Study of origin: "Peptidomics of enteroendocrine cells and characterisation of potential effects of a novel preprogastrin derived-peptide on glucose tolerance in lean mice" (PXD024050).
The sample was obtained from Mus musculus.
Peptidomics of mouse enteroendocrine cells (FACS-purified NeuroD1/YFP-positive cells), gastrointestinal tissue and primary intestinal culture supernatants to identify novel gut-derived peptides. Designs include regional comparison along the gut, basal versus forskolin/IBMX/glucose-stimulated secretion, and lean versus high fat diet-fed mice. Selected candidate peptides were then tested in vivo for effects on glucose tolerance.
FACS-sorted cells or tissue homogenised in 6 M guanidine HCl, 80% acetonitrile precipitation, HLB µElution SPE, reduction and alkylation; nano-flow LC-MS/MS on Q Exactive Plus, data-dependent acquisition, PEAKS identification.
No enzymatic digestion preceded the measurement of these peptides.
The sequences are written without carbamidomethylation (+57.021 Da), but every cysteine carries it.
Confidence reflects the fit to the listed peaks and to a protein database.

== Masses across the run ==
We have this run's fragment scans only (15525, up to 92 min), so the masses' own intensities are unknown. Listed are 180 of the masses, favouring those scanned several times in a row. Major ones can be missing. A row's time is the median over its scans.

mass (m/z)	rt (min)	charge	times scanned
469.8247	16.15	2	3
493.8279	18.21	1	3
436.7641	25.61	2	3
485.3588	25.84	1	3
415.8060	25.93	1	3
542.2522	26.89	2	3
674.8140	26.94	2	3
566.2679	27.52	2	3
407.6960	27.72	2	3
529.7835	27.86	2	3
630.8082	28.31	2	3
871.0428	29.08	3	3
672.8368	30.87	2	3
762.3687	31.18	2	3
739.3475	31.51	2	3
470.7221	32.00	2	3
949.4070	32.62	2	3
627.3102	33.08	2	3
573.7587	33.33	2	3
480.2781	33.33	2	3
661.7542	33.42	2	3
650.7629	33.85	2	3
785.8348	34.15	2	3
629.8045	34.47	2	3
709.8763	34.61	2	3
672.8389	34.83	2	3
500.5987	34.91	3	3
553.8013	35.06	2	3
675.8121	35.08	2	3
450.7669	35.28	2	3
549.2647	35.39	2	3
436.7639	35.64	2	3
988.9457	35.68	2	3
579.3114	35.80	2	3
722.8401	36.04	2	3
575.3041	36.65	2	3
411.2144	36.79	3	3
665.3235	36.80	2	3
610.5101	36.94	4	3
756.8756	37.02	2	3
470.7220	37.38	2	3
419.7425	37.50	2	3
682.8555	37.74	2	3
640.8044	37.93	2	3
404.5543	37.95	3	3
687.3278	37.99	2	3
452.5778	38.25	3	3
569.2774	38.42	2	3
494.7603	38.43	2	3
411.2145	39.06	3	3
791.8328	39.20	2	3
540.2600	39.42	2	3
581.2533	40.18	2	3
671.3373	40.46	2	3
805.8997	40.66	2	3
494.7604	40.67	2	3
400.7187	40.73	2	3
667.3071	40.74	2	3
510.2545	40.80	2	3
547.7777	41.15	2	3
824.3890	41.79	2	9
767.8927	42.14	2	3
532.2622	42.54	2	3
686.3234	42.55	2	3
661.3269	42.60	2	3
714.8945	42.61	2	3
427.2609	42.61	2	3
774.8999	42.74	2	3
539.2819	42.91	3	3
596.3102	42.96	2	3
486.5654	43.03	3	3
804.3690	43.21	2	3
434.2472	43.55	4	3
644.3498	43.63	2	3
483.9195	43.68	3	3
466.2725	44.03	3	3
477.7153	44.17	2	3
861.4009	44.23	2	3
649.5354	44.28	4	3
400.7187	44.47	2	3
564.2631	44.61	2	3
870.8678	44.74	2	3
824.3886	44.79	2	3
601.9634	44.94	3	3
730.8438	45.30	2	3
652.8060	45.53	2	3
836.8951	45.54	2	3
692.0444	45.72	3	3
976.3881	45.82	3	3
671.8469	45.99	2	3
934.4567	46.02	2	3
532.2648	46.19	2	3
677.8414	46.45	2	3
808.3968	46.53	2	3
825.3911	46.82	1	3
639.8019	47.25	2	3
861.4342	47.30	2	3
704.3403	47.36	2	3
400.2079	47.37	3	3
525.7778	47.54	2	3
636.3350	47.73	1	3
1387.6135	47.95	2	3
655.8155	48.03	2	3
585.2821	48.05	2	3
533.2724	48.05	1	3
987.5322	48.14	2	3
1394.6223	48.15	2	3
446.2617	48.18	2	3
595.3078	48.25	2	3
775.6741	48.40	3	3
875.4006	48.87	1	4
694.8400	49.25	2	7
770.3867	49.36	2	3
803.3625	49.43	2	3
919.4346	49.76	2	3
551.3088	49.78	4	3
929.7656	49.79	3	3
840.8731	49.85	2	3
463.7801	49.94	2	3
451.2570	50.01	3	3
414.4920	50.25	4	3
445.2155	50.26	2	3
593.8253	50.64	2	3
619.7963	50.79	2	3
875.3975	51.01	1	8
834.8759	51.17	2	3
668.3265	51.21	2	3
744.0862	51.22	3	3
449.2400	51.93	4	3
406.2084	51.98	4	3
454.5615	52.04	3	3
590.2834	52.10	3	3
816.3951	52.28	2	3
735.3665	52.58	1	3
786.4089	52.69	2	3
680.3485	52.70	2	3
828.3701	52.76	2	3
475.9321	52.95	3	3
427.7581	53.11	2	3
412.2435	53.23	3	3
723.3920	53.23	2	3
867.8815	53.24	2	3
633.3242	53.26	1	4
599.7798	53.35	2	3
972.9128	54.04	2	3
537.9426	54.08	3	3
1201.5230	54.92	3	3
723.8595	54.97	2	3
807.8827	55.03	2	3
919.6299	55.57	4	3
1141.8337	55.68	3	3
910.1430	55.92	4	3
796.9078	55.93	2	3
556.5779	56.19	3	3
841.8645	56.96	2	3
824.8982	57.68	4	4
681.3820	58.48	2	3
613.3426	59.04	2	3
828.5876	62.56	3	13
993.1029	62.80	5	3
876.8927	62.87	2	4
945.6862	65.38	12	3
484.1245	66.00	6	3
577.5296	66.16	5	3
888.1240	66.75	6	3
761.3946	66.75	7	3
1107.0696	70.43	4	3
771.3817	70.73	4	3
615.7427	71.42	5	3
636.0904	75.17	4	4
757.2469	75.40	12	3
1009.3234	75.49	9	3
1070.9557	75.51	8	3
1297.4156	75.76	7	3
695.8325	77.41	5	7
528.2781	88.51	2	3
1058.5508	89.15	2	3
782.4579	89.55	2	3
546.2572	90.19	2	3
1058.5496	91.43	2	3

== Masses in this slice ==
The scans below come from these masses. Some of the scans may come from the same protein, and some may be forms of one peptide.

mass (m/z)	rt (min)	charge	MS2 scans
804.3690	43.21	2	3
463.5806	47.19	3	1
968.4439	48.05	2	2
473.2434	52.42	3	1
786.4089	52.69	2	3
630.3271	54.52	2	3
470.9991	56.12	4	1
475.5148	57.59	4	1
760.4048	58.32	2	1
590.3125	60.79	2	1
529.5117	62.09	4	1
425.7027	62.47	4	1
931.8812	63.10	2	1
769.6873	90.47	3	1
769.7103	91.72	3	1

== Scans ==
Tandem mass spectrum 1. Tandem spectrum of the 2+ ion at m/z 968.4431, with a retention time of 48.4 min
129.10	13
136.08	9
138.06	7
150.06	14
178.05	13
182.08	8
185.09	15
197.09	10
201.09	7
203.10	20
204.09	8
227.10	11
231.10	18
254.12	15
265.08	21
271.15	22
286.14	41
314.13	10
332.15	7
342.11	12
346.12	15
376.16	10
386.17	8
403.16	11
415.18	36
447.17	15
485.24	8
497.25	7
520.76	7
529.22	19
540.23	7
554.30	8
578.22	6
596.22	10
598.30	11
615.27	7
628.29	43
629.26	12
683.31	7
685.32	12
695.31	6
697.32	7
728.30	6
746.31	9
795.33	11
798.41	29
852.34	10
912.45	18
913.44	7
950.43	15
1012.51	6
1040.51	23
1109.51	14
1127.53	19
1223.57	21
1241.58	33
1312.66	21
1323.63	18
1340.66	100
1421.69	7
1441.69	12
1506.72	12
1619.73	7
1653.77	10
Marked peaks: 150.06 = y1, 265.08 = y2, 596.22 = y5, 271.15 = b2, 497.25 = b4, 598.30 = b5, 685.32 = b6, 798.41 = b7, 912.45 = b8, 1040.51 = b9, 520.76 = b9(2+), 1127.53 = b10, 1241.58 = b11, 1340.66 = b12, 1441.69 = b13, 578.22 = y5-18, 254.12 = b2-17, 1223.57 = b11-18, 1323.63 = b12-17, 1653.77 = b15-18, 1012.51 = a9, 1312.66 = a12, 185.09 = internal TT-18, 203.10 = internal TT, 227.10 = internal PE, 231.10 = internal ET, 314.13 = internal TTE-18, 332.15 = internal TTE, 346.12 = internal TED, 415.18 = internal PETS, 447.17 = internal TTED
Assignment: NRPETSLNQSNVTTEDM
Match confidence: near certain
Other candidates: nothing close
Source protein: 55 kDa erythrocyte membrane protein (Mpp1, P70290)

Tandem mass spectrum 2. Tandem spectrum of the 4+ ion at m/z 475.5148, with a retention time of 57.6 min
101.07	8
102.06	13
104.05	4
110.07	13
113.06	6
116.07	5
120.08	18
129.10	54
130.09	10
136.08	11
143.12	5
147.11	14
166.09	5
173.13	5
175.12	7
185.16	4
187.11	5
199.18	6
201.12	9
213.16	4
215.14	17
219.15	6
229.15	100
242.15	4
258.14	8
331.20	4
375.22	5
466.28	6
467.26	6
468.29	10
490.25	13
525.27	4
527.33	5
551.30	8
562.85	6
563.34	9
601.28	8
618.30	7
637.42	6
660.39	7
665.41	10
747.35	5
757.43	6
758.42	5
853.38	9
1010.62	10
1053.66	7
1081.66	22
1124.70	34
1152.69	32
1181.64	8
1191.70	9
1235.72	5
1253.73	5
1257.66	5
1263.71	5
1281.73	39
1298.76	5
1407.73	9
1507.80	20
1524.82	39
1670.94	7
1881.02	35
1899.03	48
Marked peaks: 147.11 = y1, 375.22 = y3, 490.25 = y4, 618.30 = y5, 747.35 = y6, 1010.62 = b9, 1081.66 = b10, 1152.69 = b11, 1281.73 = b12, 1524.82 = b14, 129.10 = y1-18, 130.09 = y1-17, 258.14 = y2-18, 601.28 = y5-17, 1507.80 = b14-17, 143.12 = a2, 1053.66 = a10, 1124.70 = a11, 1253.73 = a12, 1899.03 = precursor, 102.06 = E immonium
Assignment: GIRAKRAKEAAEQDVEK
Match confidence: very likely
Other candidates: nothing close
Source protein: Large ribosomal subunit protein eL13 (Rpl13, P47963)

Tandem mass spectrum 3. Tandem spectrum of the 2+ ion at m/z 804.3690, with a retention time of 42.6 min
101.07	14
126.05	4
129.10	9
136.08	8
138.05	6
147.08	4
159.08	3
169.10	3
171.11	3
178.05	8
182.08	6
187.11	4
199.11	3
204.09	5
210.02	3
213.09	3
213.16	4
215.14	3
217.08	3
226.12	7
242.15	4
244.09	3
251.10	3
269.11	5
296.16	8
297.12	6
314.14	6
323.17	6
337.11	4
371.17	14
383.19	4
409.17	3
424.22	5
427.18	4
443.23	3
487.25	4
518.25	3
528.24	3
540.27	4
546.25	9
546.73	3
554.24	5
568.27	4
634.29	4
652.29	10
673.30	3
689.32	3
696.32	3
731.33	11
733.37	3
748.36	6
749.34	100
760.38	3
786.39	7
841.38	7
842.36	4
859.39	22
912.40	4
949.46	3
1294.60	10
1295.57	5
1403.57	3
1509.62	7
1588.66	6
Marked peaks: 182.08 = y1, 269.11 = y2, 427.18 = y4, 652.29 = y6, 749.34 = y7, 912.40 = y8, 1294.60 = y12, 314.14 = b3, 696.32 = b7, 859.39 = b8, 251.10 = y2-18, 409.17 = y4-18, 634.29 = y6-18, 731.33 = y7-18, 297.12 = b3-17, 841.38 = b8-18, 842.36 = b8-17, 159.08 = internal TG, 171.11 = internal PT-28, 199.11 = internal PT, 226.12 = internal QP, 296.16 = internal PPT, 323.17 = internal QPP, 383.19 = internal PPTS, 424.22 = internal QPPT, 568.27 = internal PPQTGS, 101.07 = Q immonium, 136.08 = Y immonium
Assignment: GQQPPTSYPPQTGSY
Match confidence: near certain
Other candidates: nothing close
Source protein: RNA-binding protein EWS (Ewsr1, Q61545)

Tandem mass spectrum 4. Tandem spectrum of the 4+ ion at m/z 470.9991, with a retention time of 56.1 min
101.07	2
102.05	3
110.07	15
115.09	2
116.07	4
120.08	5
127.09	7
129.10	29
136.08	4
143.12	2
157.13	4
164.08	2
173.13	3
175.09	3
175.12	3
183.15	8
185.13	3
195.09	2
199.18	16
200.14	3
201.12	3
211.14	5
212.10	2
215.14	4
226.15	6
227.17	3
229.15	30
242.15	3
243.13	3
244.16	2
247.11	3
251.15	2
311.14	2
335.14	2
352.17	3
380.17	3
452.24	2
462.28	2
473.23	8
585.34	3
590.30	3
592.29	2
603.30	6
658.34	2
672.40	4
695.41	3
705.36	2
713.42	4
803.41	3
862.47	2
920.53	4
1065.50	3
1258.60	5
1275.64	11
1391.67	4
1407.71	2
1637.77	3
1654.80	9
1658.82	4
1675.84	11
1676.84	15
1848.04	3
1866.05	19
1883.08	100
Marked peaks: 473.23 = y4, 1065.50 = y9, 1275.64 = y11, 1654.80 = y15, 227.17 = b2, 1258.60 = y11-17, 1637.77 = y15-17, 199.18 = a2, 110.07 = H immonium
Assignment: LLANGHPILNNNHPKND
Match confidence: very likely
Other candidates: nothing close
Source protein: Ceramide synthase 2 (Cers2, Q924Z4)

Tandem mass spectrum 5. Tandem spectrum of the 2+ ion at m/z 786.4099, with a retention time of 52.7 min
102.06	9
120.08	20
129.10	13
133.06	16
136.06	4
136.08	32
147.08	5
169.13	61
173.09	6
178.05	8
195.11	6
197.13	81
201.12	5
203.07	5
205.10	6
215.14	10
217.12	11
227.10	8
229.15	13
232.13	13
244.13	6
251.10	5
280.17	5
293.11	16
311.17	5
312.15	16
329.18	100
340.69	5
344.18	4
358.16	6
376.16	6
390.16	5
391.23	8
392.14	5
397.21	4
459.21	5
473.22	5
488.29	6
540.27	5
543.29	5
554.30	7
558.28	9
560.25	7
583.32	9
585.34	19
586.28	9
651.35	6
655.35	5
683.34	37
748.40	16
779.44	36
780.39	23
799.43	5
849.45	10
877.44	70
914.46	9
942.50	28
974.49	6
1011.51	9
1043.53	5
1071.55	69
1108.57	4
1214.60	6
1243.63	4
Marked peaks: 133.06 = y1, 232.13 = y2, 329.18 = y3, 914.46 = y8, 1011.51 = y9, 1108.57 = y10, 173.09 = b2, 1243.63 = b12, 311.17 = y3-18, 312.15 = y3-17, 543.29 = b6-18, 390.16 = internal YEP, 391.23 = internal PPPV, 488.29 = internal PPPPV, 583.32 = internal PPPPPP, 585.34 = internal PPPPPV, 651.35 = internal PPPPVY, 683.34 = internal PPPVYE, 102.06 = E immonium, 136.08 = Y immonium
Assignment: TAPPPPPPPVYEPVN
Match confidence: near certain
Other candidates: nothing close
Source protein: Ezrin (Ezr, P26040)

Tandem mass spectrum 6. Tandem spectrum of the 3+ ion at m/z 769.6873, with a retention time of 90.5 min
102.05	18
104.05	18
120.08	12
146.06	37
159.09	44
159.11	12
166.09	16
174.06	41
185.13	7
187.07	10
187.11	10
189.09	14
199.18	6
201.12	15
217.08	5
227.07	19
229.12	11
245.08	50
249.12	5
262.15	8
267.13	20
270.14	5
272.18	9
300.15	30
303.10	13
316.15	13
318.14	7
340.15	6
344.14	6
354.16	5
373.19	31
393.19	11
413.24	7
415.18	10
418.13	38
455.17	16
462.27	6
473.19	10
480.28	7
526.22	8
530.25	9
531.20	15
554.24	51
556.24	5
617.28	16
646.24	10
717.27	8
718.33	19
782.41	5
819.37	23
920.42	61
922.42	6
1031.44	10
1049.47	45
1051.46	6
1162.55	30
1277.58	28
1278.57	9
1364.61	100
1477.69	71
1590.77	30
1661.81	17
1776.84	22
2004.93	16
Marked peaks: 262.15 = y2, 393.19 = y3, 530.25 = y4, 617.28 = y5, 718.33 = y6, 819.37 = y7, 920.42 = y8, 1049.47 = y9, 1162.55 = y10, 1277.58 = y11, 1364.61 = y12, 1477.69 = y13, 1590.77 = y14, 1661.81 = y15, 1776.84 = y16, 2004.93 = y18, 174.06 = b1, 303.10 = b2, 418.13 = b3, 531.20 = b4, 646.24 = b5, 717.27 = b6, 1031.44 = y9-18, 146.06 = a1, 185.13 = internal AL, 187.07 = internal DA, 189.09 = internal TS, 201.12 = internal LS, 217.08 = internal ED-28, 227.07 = internal ED-18, 229.12 = internal DL, 245.08 = internal ED, 300.15 = internal LDA, 316.15 = internal LSD, 344.14 = internal DLD, 413.24 = internal LDAL, 415.18 = internal DLDA, 473.19 = internal EDLD, 104.05 = M immonium
Assignment: (+42.01)-MEDLDALLSDLETTTSHMSR
Match confidence: near certain
Other candidates: nothing close
Source protein: Transforming growth factor beta-1-induced transcript 1 protein (Tgfb1i1, Q62219)

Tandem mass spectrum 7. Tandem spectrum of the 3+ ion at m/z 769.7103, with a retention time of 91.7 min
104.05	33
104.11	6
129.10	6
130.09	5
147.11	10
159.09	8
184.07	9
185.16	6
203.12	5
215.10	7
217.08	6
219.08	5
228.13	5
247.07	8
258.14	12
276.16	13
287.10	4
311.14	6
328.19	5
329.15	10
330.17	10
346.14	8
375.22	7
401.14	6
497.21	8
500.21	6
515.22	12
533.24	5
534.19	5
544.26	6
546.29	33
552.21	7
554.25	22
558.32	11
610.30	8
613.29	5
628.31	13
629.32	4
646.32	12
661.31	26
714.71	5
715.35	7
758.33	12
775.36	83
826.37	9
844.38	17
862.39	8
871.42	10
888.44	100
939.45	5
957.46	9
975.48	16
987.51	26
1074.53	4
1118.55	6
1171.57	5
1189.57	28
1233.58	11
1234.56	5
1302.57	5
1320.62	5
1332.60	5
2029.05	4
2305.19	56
Marked peaks: 147.11 = y1, 276.16 = y2, 375.22 = y3, 546.29 = y5, 661.31 = y6, 775.36 = y7, 888.44 = y8, 987.51 = y9, 1118.55 = y10, 1233.58 = y11, 533.24 = b5, 646.32 = b6, 862.39 = b8, 975.48 = b9, 1189.57 = b11, 1320.62 = b12, 129.10 = y1-18, 130.09 = y1-17, 258.14 = y2-18, 758.33 = y7-17, 871.42 = y8-17, 329.15 = b4-18, 515.22 = b5-18, 628.31 = b6-18, 715.35 = b7-18, 844.38 = b8-18, 957.46 = b9-18, 1171.57 = b11-18, 215.10 = internal VD, 217.08 = internal SE, 219.08 = internal DM-28, 228.13 = internal LN, 247.07 = internal DM, 287.10 = internal NDG, 328.19 = internal IVD, 330.17 = internal LSE, 346.14 = internal VDM, 401.14 = internal NDGN, 104.05 = M immonium, 159.09 = W immonium
Assignment: SGTTWLSEIVDMVLNDGNVEK
Match confidence: near certain
Other candidates: nothing close
Source protein: Sulfotransferase 1B1 (Sult1b1, Q9QWG7)

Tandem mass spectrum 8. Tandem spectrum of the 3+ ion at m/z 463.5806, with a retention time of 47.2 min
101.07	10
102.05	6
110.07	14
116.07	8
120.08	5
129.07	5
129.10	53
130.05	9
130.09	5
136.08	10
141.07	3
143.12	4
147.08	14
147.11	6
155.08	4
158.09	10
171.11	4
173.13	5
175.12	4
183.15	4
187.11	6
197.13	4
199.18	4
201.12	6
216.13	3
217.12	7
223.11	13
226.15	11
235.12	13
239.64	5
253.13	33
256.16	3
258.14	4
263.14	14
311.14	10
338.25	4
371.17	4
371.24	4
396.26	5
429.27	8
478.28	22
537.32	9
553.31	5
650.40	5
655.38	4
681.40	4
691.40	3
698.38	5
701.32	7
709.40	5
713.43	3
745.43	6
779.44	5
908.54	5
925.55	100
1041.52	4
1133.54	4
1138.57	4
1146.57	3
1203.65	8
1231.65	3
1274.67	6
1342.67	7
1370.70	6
Marked peaks: 253.13 = y2, 478.28 = y4, 239.64 = y4(2+), 745.43 = y7, 1203.65 = y11, 1274.67 = y12, 701.32 = b7, 235.12 = y2-18, 158.09 = a2, 110.07 = H immonium
Assignment: NASKQDGPLPKPH
Match confidence: near certain
Other candidates: nothing close
Source protein: Vesicle-associated membrane protein-associated protein A (Vapa, Q9WV55)

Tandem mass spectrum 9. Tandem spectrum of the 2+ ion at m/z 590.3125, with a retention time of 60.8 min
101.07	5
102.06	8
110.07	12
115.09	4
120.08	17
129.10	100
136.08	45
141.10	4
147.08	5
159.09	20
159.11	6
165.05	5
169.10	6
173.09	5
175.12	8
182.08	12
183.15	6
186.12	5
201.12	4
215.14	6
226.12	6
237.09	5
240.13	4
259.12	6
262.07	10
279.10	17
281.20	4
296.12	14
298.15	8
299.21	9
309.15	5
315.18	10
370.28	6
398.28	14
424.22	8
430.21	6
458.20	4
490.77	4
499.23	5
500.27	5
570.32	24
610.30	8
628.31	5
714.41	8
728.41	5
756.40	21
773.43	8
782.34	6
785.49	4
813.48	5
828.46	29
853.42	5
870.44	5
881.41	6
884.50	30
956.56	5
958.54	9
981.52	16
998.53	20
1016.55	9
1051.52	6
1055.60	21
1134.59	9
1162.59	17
Marked peaks: 182.08 = y1, 296.12 = y2, 424.22 = y3, 610.30 = y4, 782.34 = y6, 881.41 = y7, 1051.52 = y9, 186.12 = b2, 299.21 = b3, 398.28 = b4, 570.32 = b6, 756.40 = b7, 884.50 = b8, 279.10 = y2-17, 169.10 = b2-17, 281.20 = b3-18, 981.52 = b9-17, 490.77 = b9-18(2+), 370.28 = a4, 728.41 = a7, 315.18 = internal WK, 430.21 = internal DWK, 458.20 = internal VGDW, 136.08 = Y immonium, 159.09 = W immonium
Assignment: KGIVGDWKNY
Match confidence: near certain
Other candidates: nothing close
Source protein: Sulfotransferase 1B1 (Sult1b1, Q9QWG7)

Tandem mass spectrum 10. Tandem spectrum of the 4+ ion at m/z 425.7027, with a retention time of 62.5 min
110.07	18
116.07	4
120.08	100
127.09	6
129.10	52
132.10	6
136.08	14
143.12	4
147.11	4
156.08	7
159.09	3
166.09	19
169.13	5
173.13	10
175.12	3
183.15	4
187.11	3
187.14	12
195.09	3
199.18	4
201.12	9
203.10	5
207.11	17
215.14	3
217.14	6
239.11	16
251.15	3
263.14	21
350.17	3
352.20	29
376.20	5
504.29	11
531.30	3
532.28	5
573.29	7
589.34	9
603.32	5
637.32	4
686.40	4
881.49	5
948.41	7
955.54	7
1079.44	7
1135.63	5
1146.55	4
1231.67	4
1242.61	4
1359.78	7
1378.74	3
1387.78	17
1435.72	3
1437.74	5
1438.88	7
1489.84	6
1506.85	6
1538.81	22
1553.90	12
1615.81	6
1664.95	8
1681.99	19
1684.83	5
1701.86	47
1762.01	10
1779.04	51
Marked peaks: 166.09 = y1, 263.14 = y2, 350.17 = y3, 948.41 = y8, 239.11 = b2, 352.20 = b3, 532.28 = b5-18, 603.32 = b6-18, 110.07 = H immonium, 120.08 = F immonium
Assignment: THLPTAMMDHSKSPF
Match confidence: near certain
Other candidates: nothing close
Source protein: Sulfotransferase 1B1 (Sult1b1, Q9QWG7)

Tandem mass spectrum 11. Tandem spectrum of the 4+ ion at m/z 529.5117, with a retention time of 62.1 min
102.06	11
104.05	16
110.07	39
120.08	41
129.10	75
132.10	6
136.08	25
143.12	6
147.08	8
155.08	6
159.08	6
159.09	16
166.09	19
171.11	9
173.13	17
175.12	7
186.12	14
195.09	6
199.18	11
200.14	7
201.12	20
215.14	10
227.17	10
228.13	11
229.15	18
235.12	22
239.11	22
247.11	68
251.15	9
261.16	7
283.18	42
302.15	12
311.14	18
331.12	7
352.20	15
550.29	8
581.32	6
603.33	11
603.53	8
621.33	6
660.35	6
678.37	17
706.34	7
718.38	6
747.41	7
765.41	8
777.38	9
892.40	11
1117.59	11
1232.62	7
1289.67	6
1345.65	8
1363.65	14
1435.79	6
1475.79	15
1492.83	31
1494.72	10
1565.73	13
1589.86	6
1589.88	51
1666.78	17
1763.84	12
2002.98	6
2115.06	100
Relative to scan 10, the neutral mass is about 415.24 Da heavier. Shared peaks include that scan's b2 and b3. Moved by the same mass: that scan's y1 to 581.32 (y4 here), y2 to 678.37 (y5 here), y3 to 765.41 (y6 here), y8 to 1363.65 (y11 here).
Marked peaks: 581.32 = y4, 678.37 = y5, 765.41 = y6, 1117.59 = y9, 1232.62 = y10, 1363.65 = y11, 1494.72 = y12, 1565.73 = y13, 1666.78 = y14, 1763.84 = y15, 239.11 = b2, 352.20 = b3, 550.29 = b5, 621.33 = b6, 129.10 = y1-18, 1345.65 = y11-18, 603.33 = b6-18, 104.05 = M immonium, 110.07 = H immonium, 120.08 = F immonium
Assignment: THLPTAMMDHSKSPFMRK
Match confidence: near certain
Other candidates: nothing close
Source protein: Sulfotransferase 1B1 (Sult1b1, Q9QWG7)

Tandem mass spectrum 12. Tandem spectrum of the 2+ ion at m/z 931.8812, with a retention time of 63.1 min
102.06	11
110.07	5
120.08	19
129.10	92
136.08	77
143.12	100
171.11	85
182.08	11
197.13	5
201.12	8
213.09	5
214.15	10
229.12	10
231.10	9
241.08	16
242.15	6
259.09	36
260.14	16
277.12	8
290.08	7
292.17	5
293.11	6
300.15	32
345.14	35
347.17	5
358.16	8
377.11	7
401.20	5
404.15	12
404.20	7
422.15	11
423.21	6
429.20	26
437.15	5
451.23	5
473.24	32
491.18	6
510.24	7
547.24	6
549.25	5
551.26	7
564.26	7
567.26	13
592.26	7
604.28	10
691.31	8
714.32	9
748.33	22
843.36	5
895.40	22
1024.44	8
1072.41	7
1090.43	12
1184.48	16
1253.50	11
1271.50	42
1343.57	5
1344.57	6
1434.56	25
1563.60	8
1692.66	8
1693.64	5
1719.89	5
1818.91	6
Marked peaks: 182.08 = y1, 345.14 = y2, 473.24 = y3, 604.28 = y4, 691.31 = y5, 748.33 = y6, 895.40 = y7, 1024.44 = y8, 1184.48 = y9, 1271.50 = y10, 1434.56 = y11, 1563.60 = y12, 1692.66 = y13, 171.11 = b2, 300.15 = b3, 429.20 = b4, 592.26 = b5, 1253.50 = y10-18, 143.12 = a2, 401.20 = a4, 564.26 = a5, 201.12 = internal VE-28, 229.12 = internal VE, 231.10 = internal EE-28, 241.08 = internal EE-18, 259.09 = internal EE, 260.14 = internal MK, 277.12 = internal EF, 290.08 = internal CE, 292.17 = internal KY, 293.11 = internal EY, 347.17 = internal SMK, 358.16 = internal VEE, 377.11 = internal SCE, 404.15 = internal EEY-18, 404.20 = internal GSMK, 422.15 = internal EEY, 437.15 = internal CEF, 510.24 = internal SMKY, 102.06 = E immonium, 120.08 = F immonium, 136.08 = Y immonium
Assignment: AVEEYSCEFGSMKYY
Match confidence: near certain
Other candidates: nothing close
Source protein: Solute carrier family 25 member 3 (Slc25a3, Q8VEM8)

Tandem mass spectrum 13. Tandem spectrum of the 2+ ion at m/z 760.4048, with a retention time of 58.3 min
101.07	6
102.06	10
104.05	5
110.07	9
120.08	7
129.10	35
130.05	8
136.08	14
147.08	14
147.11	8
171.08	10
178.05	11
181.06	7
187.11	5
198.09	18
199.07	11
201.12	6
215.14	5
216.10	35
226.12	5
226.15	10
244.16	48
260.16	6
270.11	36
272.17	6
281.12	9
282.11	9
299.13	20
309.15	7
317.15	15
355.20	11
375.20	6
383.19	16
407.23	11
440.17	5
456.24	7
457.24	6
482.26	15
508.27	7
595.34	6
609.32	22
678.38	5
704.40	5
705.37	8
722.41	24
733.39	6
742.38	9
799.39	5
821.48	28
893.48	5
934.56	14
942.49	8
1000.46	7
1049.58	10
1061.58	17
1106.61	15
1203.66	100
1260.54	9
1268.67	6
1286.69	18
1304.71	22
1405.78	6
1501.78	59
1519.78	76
Marked peaks: 147.11 = y1, 244.16 = y2, 407.23 = y3, 508.27 = y4, 609.32 = y5, 722.41 = y6, 821.48 = y7, 934.56 = y8, 1049.58 = y9, 1106.61 = y10, 1203.66 = y11, 1304.71 = y12, 216.10 = b2, 317.15 = b3, 129.10 = y1-18, 226.15 = y2-18, 704.40 = y6-18, 1286.69 = y12-18, 198.09 = b2-18, 199.07 = b2-17, 299.13 = b3-18, 893.48 = b9-18, 215.14 = internal IT, 270.11 = internal PGD, 383.19 = internal PGDI, 482.26 = internal PGDIV, 595.34 = internal PGDIVI, 136.08 = Y immonium
Assignment: QSTPGDIVITTYPK
Match confidence: near certain
Other candidates: nothing close
Source protein: Sulfotransferase 1B1 (Sult1b1, Q9QWG7)

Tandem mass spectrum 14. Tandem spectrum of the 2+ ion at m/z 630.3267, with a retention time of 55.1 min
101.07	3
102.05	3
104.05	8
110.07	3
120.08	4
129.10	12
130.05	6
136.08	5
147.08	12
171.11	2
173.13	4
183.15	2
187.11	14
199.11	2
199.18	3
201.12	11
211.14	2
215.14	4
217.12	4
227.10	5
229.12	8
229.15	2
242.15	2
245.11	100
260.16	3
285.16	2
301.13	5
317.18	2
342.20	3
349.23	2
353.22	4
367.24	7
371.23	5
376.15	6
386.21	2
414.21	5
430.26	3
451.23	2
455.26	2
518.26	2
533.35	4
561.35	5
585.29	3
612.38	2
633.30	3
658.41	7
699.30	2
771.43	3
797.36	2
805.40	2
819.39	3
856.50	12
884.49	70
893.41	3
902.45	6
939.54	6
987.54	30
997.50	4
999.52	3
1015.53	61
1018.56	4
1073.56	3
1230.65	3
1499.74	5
Marked peaks: 245.11 = y2, 376.15 = y3, 699.30 = y6, 893.41 = y8, 211.14 = b2, 367.24 = b3, 561.35 = b5, 884.49 = b8, 1015.53 = b9, 130.05 = y1-18, 227.10 = y2-18, 349.23 = b3-18, 183.15 = a2, 533.35 = a5, 856.50 = a8, 987.54 = a9, 518.26 = internal PPPPE, 102.05 = E immonium, 104.05 = M immonium
Assignment: LPRPPPPEMPE
Match confidence: very likely
Other candidates: nothing close
Source protein: Solute carrier family 25 member 3 (Slc25a3, Q8VEM8)

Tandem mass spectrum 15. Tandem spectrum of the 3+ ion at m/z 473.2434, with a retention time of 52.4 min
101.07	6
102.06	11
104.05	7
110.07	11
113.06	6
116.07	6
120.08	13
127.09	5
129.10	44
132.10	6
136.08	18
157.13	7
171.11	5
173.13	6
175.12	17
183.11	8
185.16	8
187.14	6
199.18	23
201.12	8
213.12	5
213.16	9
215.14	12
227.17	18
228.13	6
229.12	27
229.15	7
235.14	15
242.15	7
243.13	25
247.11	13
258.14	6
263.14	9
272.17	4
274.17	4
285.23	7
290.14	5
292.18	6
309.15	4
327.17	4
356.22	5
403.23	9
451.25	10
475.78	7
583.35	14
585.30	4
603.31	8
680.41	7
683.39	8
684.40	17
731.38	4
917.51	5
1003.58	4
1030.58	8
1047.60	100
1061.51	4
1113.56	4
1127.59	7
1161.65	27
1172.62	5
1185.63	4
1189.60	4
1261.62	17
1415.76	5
Marked peaks: 175.12 = y1, 290.14 = y2, 403.23 = y3, 603.31 = y5, 1061.51 = y9, 1189.60 = y10, 229.12 = b2, 585.30 = y5-18, 201.12 = a2, 102.06 = E immonium
Assignment: LDKTLDEEALDR
Match confidence: very likely
Other candidates: nothing close
Source protein: Sulfotransferase 1B1 (Sult1b1, Q9QWG7)

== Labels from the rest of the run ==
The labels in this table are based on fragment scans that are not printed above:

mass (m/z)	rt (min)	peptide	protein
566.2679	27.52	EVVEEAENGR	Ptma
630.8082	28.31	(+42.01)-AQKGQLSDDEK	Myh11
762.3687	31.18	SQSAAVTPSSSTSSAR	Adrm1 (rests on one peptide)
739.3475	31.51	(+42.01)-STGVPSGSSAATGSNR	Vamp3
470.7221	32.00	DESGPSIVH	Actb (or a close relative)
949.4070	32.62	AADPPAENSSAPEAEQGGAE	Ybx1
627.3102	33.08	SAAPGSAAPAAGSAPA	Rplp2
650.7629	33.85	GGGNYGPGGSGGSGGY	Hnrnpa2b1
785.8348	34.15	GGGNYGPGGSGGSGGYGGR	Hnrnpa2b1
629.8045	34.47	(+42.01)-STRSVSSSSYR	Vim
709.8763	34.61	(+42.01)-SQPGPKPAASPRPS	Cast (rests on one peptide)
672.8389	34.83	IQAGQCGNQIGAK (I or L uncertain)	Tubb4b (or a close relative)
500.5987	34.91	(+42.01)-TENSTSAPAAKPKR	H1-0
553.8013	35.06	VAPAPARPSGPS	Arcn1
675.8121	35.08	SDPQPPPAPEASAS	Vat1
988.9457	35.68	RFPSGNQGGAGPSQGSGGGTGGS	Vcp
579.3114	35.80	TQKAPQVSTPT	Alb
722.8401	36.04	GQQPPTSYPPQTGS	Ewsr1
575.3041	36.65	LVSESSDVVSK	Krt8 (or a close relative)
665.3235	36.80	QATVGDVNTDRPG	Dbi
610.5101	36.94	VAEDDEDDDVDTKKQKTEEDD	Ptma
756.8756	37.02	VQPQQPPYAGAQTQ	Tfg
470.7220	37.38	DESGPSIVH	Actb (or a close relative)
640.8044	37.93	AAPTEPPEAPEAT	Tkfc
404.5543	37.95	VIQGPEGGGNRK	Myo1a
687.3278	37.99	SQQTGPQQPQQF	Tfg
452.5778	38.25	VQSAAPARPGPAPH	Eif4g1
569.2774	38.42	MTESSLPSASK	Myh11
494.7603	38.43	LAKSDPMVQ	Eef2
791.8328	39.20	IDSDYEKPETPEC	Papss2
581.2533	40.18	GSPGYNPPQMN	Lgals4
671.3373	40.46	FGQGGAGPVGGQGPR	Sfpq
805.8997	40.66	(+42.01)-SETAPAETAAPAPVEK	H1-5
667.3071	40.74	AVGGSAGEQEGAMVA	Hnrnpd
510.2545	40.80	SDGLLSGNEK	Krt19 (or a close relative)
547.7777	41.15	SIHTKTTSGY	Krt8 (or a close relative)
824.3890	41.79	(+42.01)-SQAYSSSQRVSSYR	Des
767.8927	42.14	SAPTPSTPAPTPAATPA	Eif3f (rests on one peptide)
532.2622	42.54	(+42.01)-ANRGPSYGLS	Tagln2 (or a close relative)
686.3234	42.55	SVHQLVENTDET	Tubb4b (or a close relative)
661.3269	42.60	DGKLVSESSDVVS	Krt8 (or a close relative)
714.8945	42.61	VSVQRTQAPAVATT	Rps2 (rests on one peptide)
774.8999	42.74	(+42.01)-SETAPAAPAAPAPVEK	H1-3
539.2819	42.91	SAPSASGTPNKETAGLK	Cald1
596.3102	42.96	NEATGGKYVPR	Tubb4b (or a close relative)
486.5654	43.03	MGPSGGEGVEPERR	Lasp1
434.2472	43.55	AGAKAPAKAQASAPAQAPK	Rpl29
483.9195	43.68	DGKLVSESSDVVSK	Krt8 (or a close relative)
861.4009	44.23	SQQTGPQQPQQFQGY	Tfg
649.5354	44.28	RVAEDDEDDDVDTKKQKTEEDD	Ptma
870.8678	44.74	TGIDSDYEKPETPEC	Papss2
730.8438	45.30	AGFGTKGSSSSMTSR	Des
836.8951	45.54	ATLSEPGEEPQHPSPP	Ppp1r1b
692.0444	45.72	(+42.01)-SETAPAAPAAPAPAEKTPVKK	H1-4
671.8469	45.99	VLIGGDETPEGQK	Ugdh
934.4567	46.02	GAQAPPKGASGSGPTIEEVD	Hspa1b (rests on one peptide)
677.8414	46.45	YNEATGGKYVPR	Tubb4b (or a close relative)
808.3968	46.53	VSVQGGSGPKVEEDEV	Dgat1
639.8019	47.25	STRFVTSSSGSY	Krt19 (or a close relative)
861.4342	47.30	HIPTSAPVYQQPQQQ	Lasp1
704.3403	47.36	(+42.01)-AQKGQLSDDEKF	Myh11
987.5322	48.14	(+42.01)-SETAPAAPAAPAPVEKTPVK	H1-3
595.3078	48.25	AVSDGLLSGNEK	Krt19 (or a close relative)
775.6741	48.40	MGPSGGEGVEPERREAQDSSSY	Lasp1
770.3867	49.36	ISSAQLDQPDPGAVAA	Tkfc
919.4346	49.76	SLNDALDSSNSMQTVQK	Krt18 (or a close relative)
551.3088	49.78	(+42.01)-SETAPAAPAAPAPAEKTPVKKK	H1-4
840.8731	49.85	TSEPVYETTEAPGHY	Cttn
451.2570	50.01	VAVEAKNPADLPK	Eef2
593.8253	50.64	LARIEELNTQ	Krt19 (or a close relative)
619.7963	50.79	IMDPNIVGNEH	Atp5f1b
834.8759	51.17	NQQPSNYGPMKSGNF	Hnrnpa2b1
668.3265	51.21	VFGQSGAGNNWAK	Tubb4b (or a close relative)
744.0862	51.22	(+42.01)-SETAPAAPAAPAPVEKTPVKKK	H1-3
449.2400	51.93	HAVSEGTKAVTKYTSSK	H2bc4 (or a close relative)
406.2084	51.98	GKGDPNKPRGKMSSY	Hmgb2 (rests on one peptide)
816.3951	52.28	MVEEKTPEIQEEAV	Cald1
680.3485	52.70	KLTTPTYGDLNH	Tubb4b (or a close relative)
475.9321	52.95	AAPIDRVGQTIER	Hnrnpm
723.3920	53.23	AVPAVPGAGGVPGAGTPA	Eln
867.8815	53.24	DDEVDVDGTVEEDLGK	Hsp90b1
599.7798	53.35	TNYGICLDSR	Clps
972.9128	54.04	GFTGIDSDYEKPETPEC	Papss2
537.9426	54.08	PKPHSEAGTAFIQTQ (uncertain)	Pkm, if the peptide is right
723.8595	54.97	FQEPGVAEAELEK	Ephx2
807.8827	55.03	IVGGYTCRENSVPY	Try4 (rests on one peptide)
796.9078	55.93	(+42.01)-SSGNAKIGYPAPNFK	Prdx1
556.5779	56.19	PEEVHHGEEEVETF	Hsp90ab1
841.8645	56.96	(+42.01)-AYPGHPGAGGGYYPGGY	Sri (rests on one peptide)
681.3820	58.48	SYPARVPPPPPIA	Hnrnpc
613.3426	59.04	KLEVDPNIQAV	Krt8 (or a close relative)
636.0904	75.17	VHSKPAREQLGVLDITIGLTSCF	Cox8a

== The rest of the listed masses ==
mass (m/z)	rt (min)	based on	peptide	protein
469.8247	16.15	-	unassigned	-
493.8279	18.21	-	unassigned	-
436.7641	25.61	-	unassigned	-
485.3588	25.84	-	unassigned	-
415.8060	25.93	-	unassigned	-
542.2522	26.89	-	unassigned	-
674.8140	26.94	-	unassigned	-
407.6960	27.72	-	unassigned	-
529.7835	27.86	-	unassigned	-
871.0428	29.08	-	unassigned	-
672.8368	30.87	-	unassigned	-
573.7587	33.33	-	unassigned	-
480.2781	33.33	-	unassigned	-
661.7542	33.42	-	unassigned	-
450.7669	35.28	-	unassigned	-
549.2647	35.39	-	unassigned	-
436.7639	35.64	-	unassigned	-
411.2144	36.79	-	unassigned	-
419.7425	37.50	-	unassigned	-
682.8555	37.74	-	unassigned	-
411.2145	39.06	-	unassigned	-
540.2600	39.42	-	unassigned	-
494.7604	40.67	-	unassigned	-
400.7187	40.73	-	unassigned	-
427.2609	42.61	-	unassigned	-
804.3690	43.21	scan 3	GQQPPTSYPPQTGSY	Ewsr1
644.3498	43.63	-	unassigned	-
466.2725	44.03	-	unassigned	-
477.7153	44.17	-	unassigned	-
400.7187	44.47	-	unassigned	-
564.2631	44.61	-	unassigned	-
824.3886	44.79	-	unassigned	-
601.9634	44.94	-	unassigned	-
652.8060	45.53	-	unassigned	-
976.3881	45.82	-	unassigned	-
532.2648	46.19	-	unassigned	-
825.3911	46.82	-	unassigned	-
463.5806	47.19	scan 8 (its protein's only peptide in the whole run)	NASKQDGPLPKPH	Vapa (rests on one peptide)
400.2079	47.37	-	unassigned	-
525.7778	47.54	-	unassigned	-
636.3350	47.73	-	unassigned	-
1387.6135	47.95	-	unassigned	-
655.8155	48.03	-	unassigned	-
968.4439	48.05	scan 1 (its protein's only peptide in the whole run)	NRPETSLNQSNVTTEDM	Mpp1 (rests on one peptide)
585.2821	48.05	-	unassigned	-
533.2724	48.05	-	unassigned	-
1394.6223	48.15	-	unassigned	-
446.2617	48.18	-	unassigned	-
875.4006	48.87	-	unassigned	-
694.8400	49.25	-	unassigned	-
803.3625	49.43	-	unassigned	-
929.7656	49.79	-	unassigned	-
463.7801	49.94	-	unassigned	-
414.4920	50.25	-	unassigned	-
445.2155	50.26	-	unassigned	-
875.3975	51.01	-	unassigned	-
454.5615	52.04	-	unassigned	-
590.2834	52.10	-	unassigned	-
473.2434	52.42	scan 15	LDKTLDEEALDR	Sult1b1
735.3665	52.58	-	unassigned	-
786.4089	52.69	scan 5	TAPPPPPPPVYEPVN	Ezr
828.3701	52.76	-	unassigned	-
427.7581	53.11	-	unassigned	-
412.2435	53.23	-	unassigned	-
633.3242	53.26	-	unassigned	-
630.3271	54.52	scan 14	LPRPPPPEMPE	Slc25a3
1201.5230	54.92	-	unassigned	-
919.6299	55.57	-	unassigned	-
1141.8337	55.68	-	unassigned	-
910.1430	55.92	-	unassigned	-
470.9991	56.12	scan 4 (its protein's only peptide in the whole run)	LLANGHPILNNNHPKND	Cers2 (rests on one peptide)
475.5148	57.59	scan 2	GIRAKRAKEAAEQDVEK	Rpl13
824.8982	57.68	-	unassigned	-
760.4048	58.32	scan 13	QSTPGDIVITTYPK	Sult1b1
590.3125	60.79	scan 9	KGIVGDWKNY	Sult1b1
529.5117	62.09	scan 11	THLPTAMMDHSKSPFMRK	Sult1b1
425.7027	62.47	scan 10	THLPTAMMDHSKSPF	Sult1b1
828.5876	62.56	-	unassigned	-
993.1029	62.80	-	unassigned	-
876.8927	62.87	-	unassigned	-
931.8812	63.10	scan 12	AVEEYSCEFGSMKYY	Slc25a3
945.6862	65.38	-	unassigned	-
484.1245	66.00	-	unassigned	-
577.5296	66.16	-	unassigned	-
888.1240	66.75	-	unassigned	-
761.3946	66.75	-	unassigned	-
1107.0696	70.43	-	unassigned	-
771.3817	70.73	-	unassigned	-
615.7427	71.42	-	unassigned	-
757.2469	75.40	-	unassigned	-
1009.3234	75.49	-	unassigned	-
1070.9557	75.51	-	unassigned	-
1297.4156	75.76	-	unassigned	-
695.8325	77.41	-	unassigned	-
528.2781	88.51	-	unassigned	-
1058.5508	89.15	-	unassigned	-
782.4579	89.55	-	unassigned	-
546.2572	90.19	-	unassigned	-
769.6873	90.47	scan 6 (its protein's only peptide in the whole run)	(+42.01)-MEDLDALLSDLETTTSHMSR	Tgfb1i1 (rests on one peptide)
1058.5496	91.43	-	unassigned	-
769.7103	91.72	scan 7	SGTTWLSEIVDMVLNDGNVEK	Sult1b1

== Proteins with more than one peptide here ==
- Scans 7, 9, 10, 11, 13 and 15: 6 peptides of Sulfotransferase 1B1 (Sult1b1, Q9QWG7). These scans cover residues 35-69, 212-223 and 242-268 of its 299 residues.
- Scans 12 and 14: 2 peptides of Solute carrier family 25 member 3 (Slc25a3, Q8VEM8). These scans cover residues 46-60 and 337-347 of its 357 residues.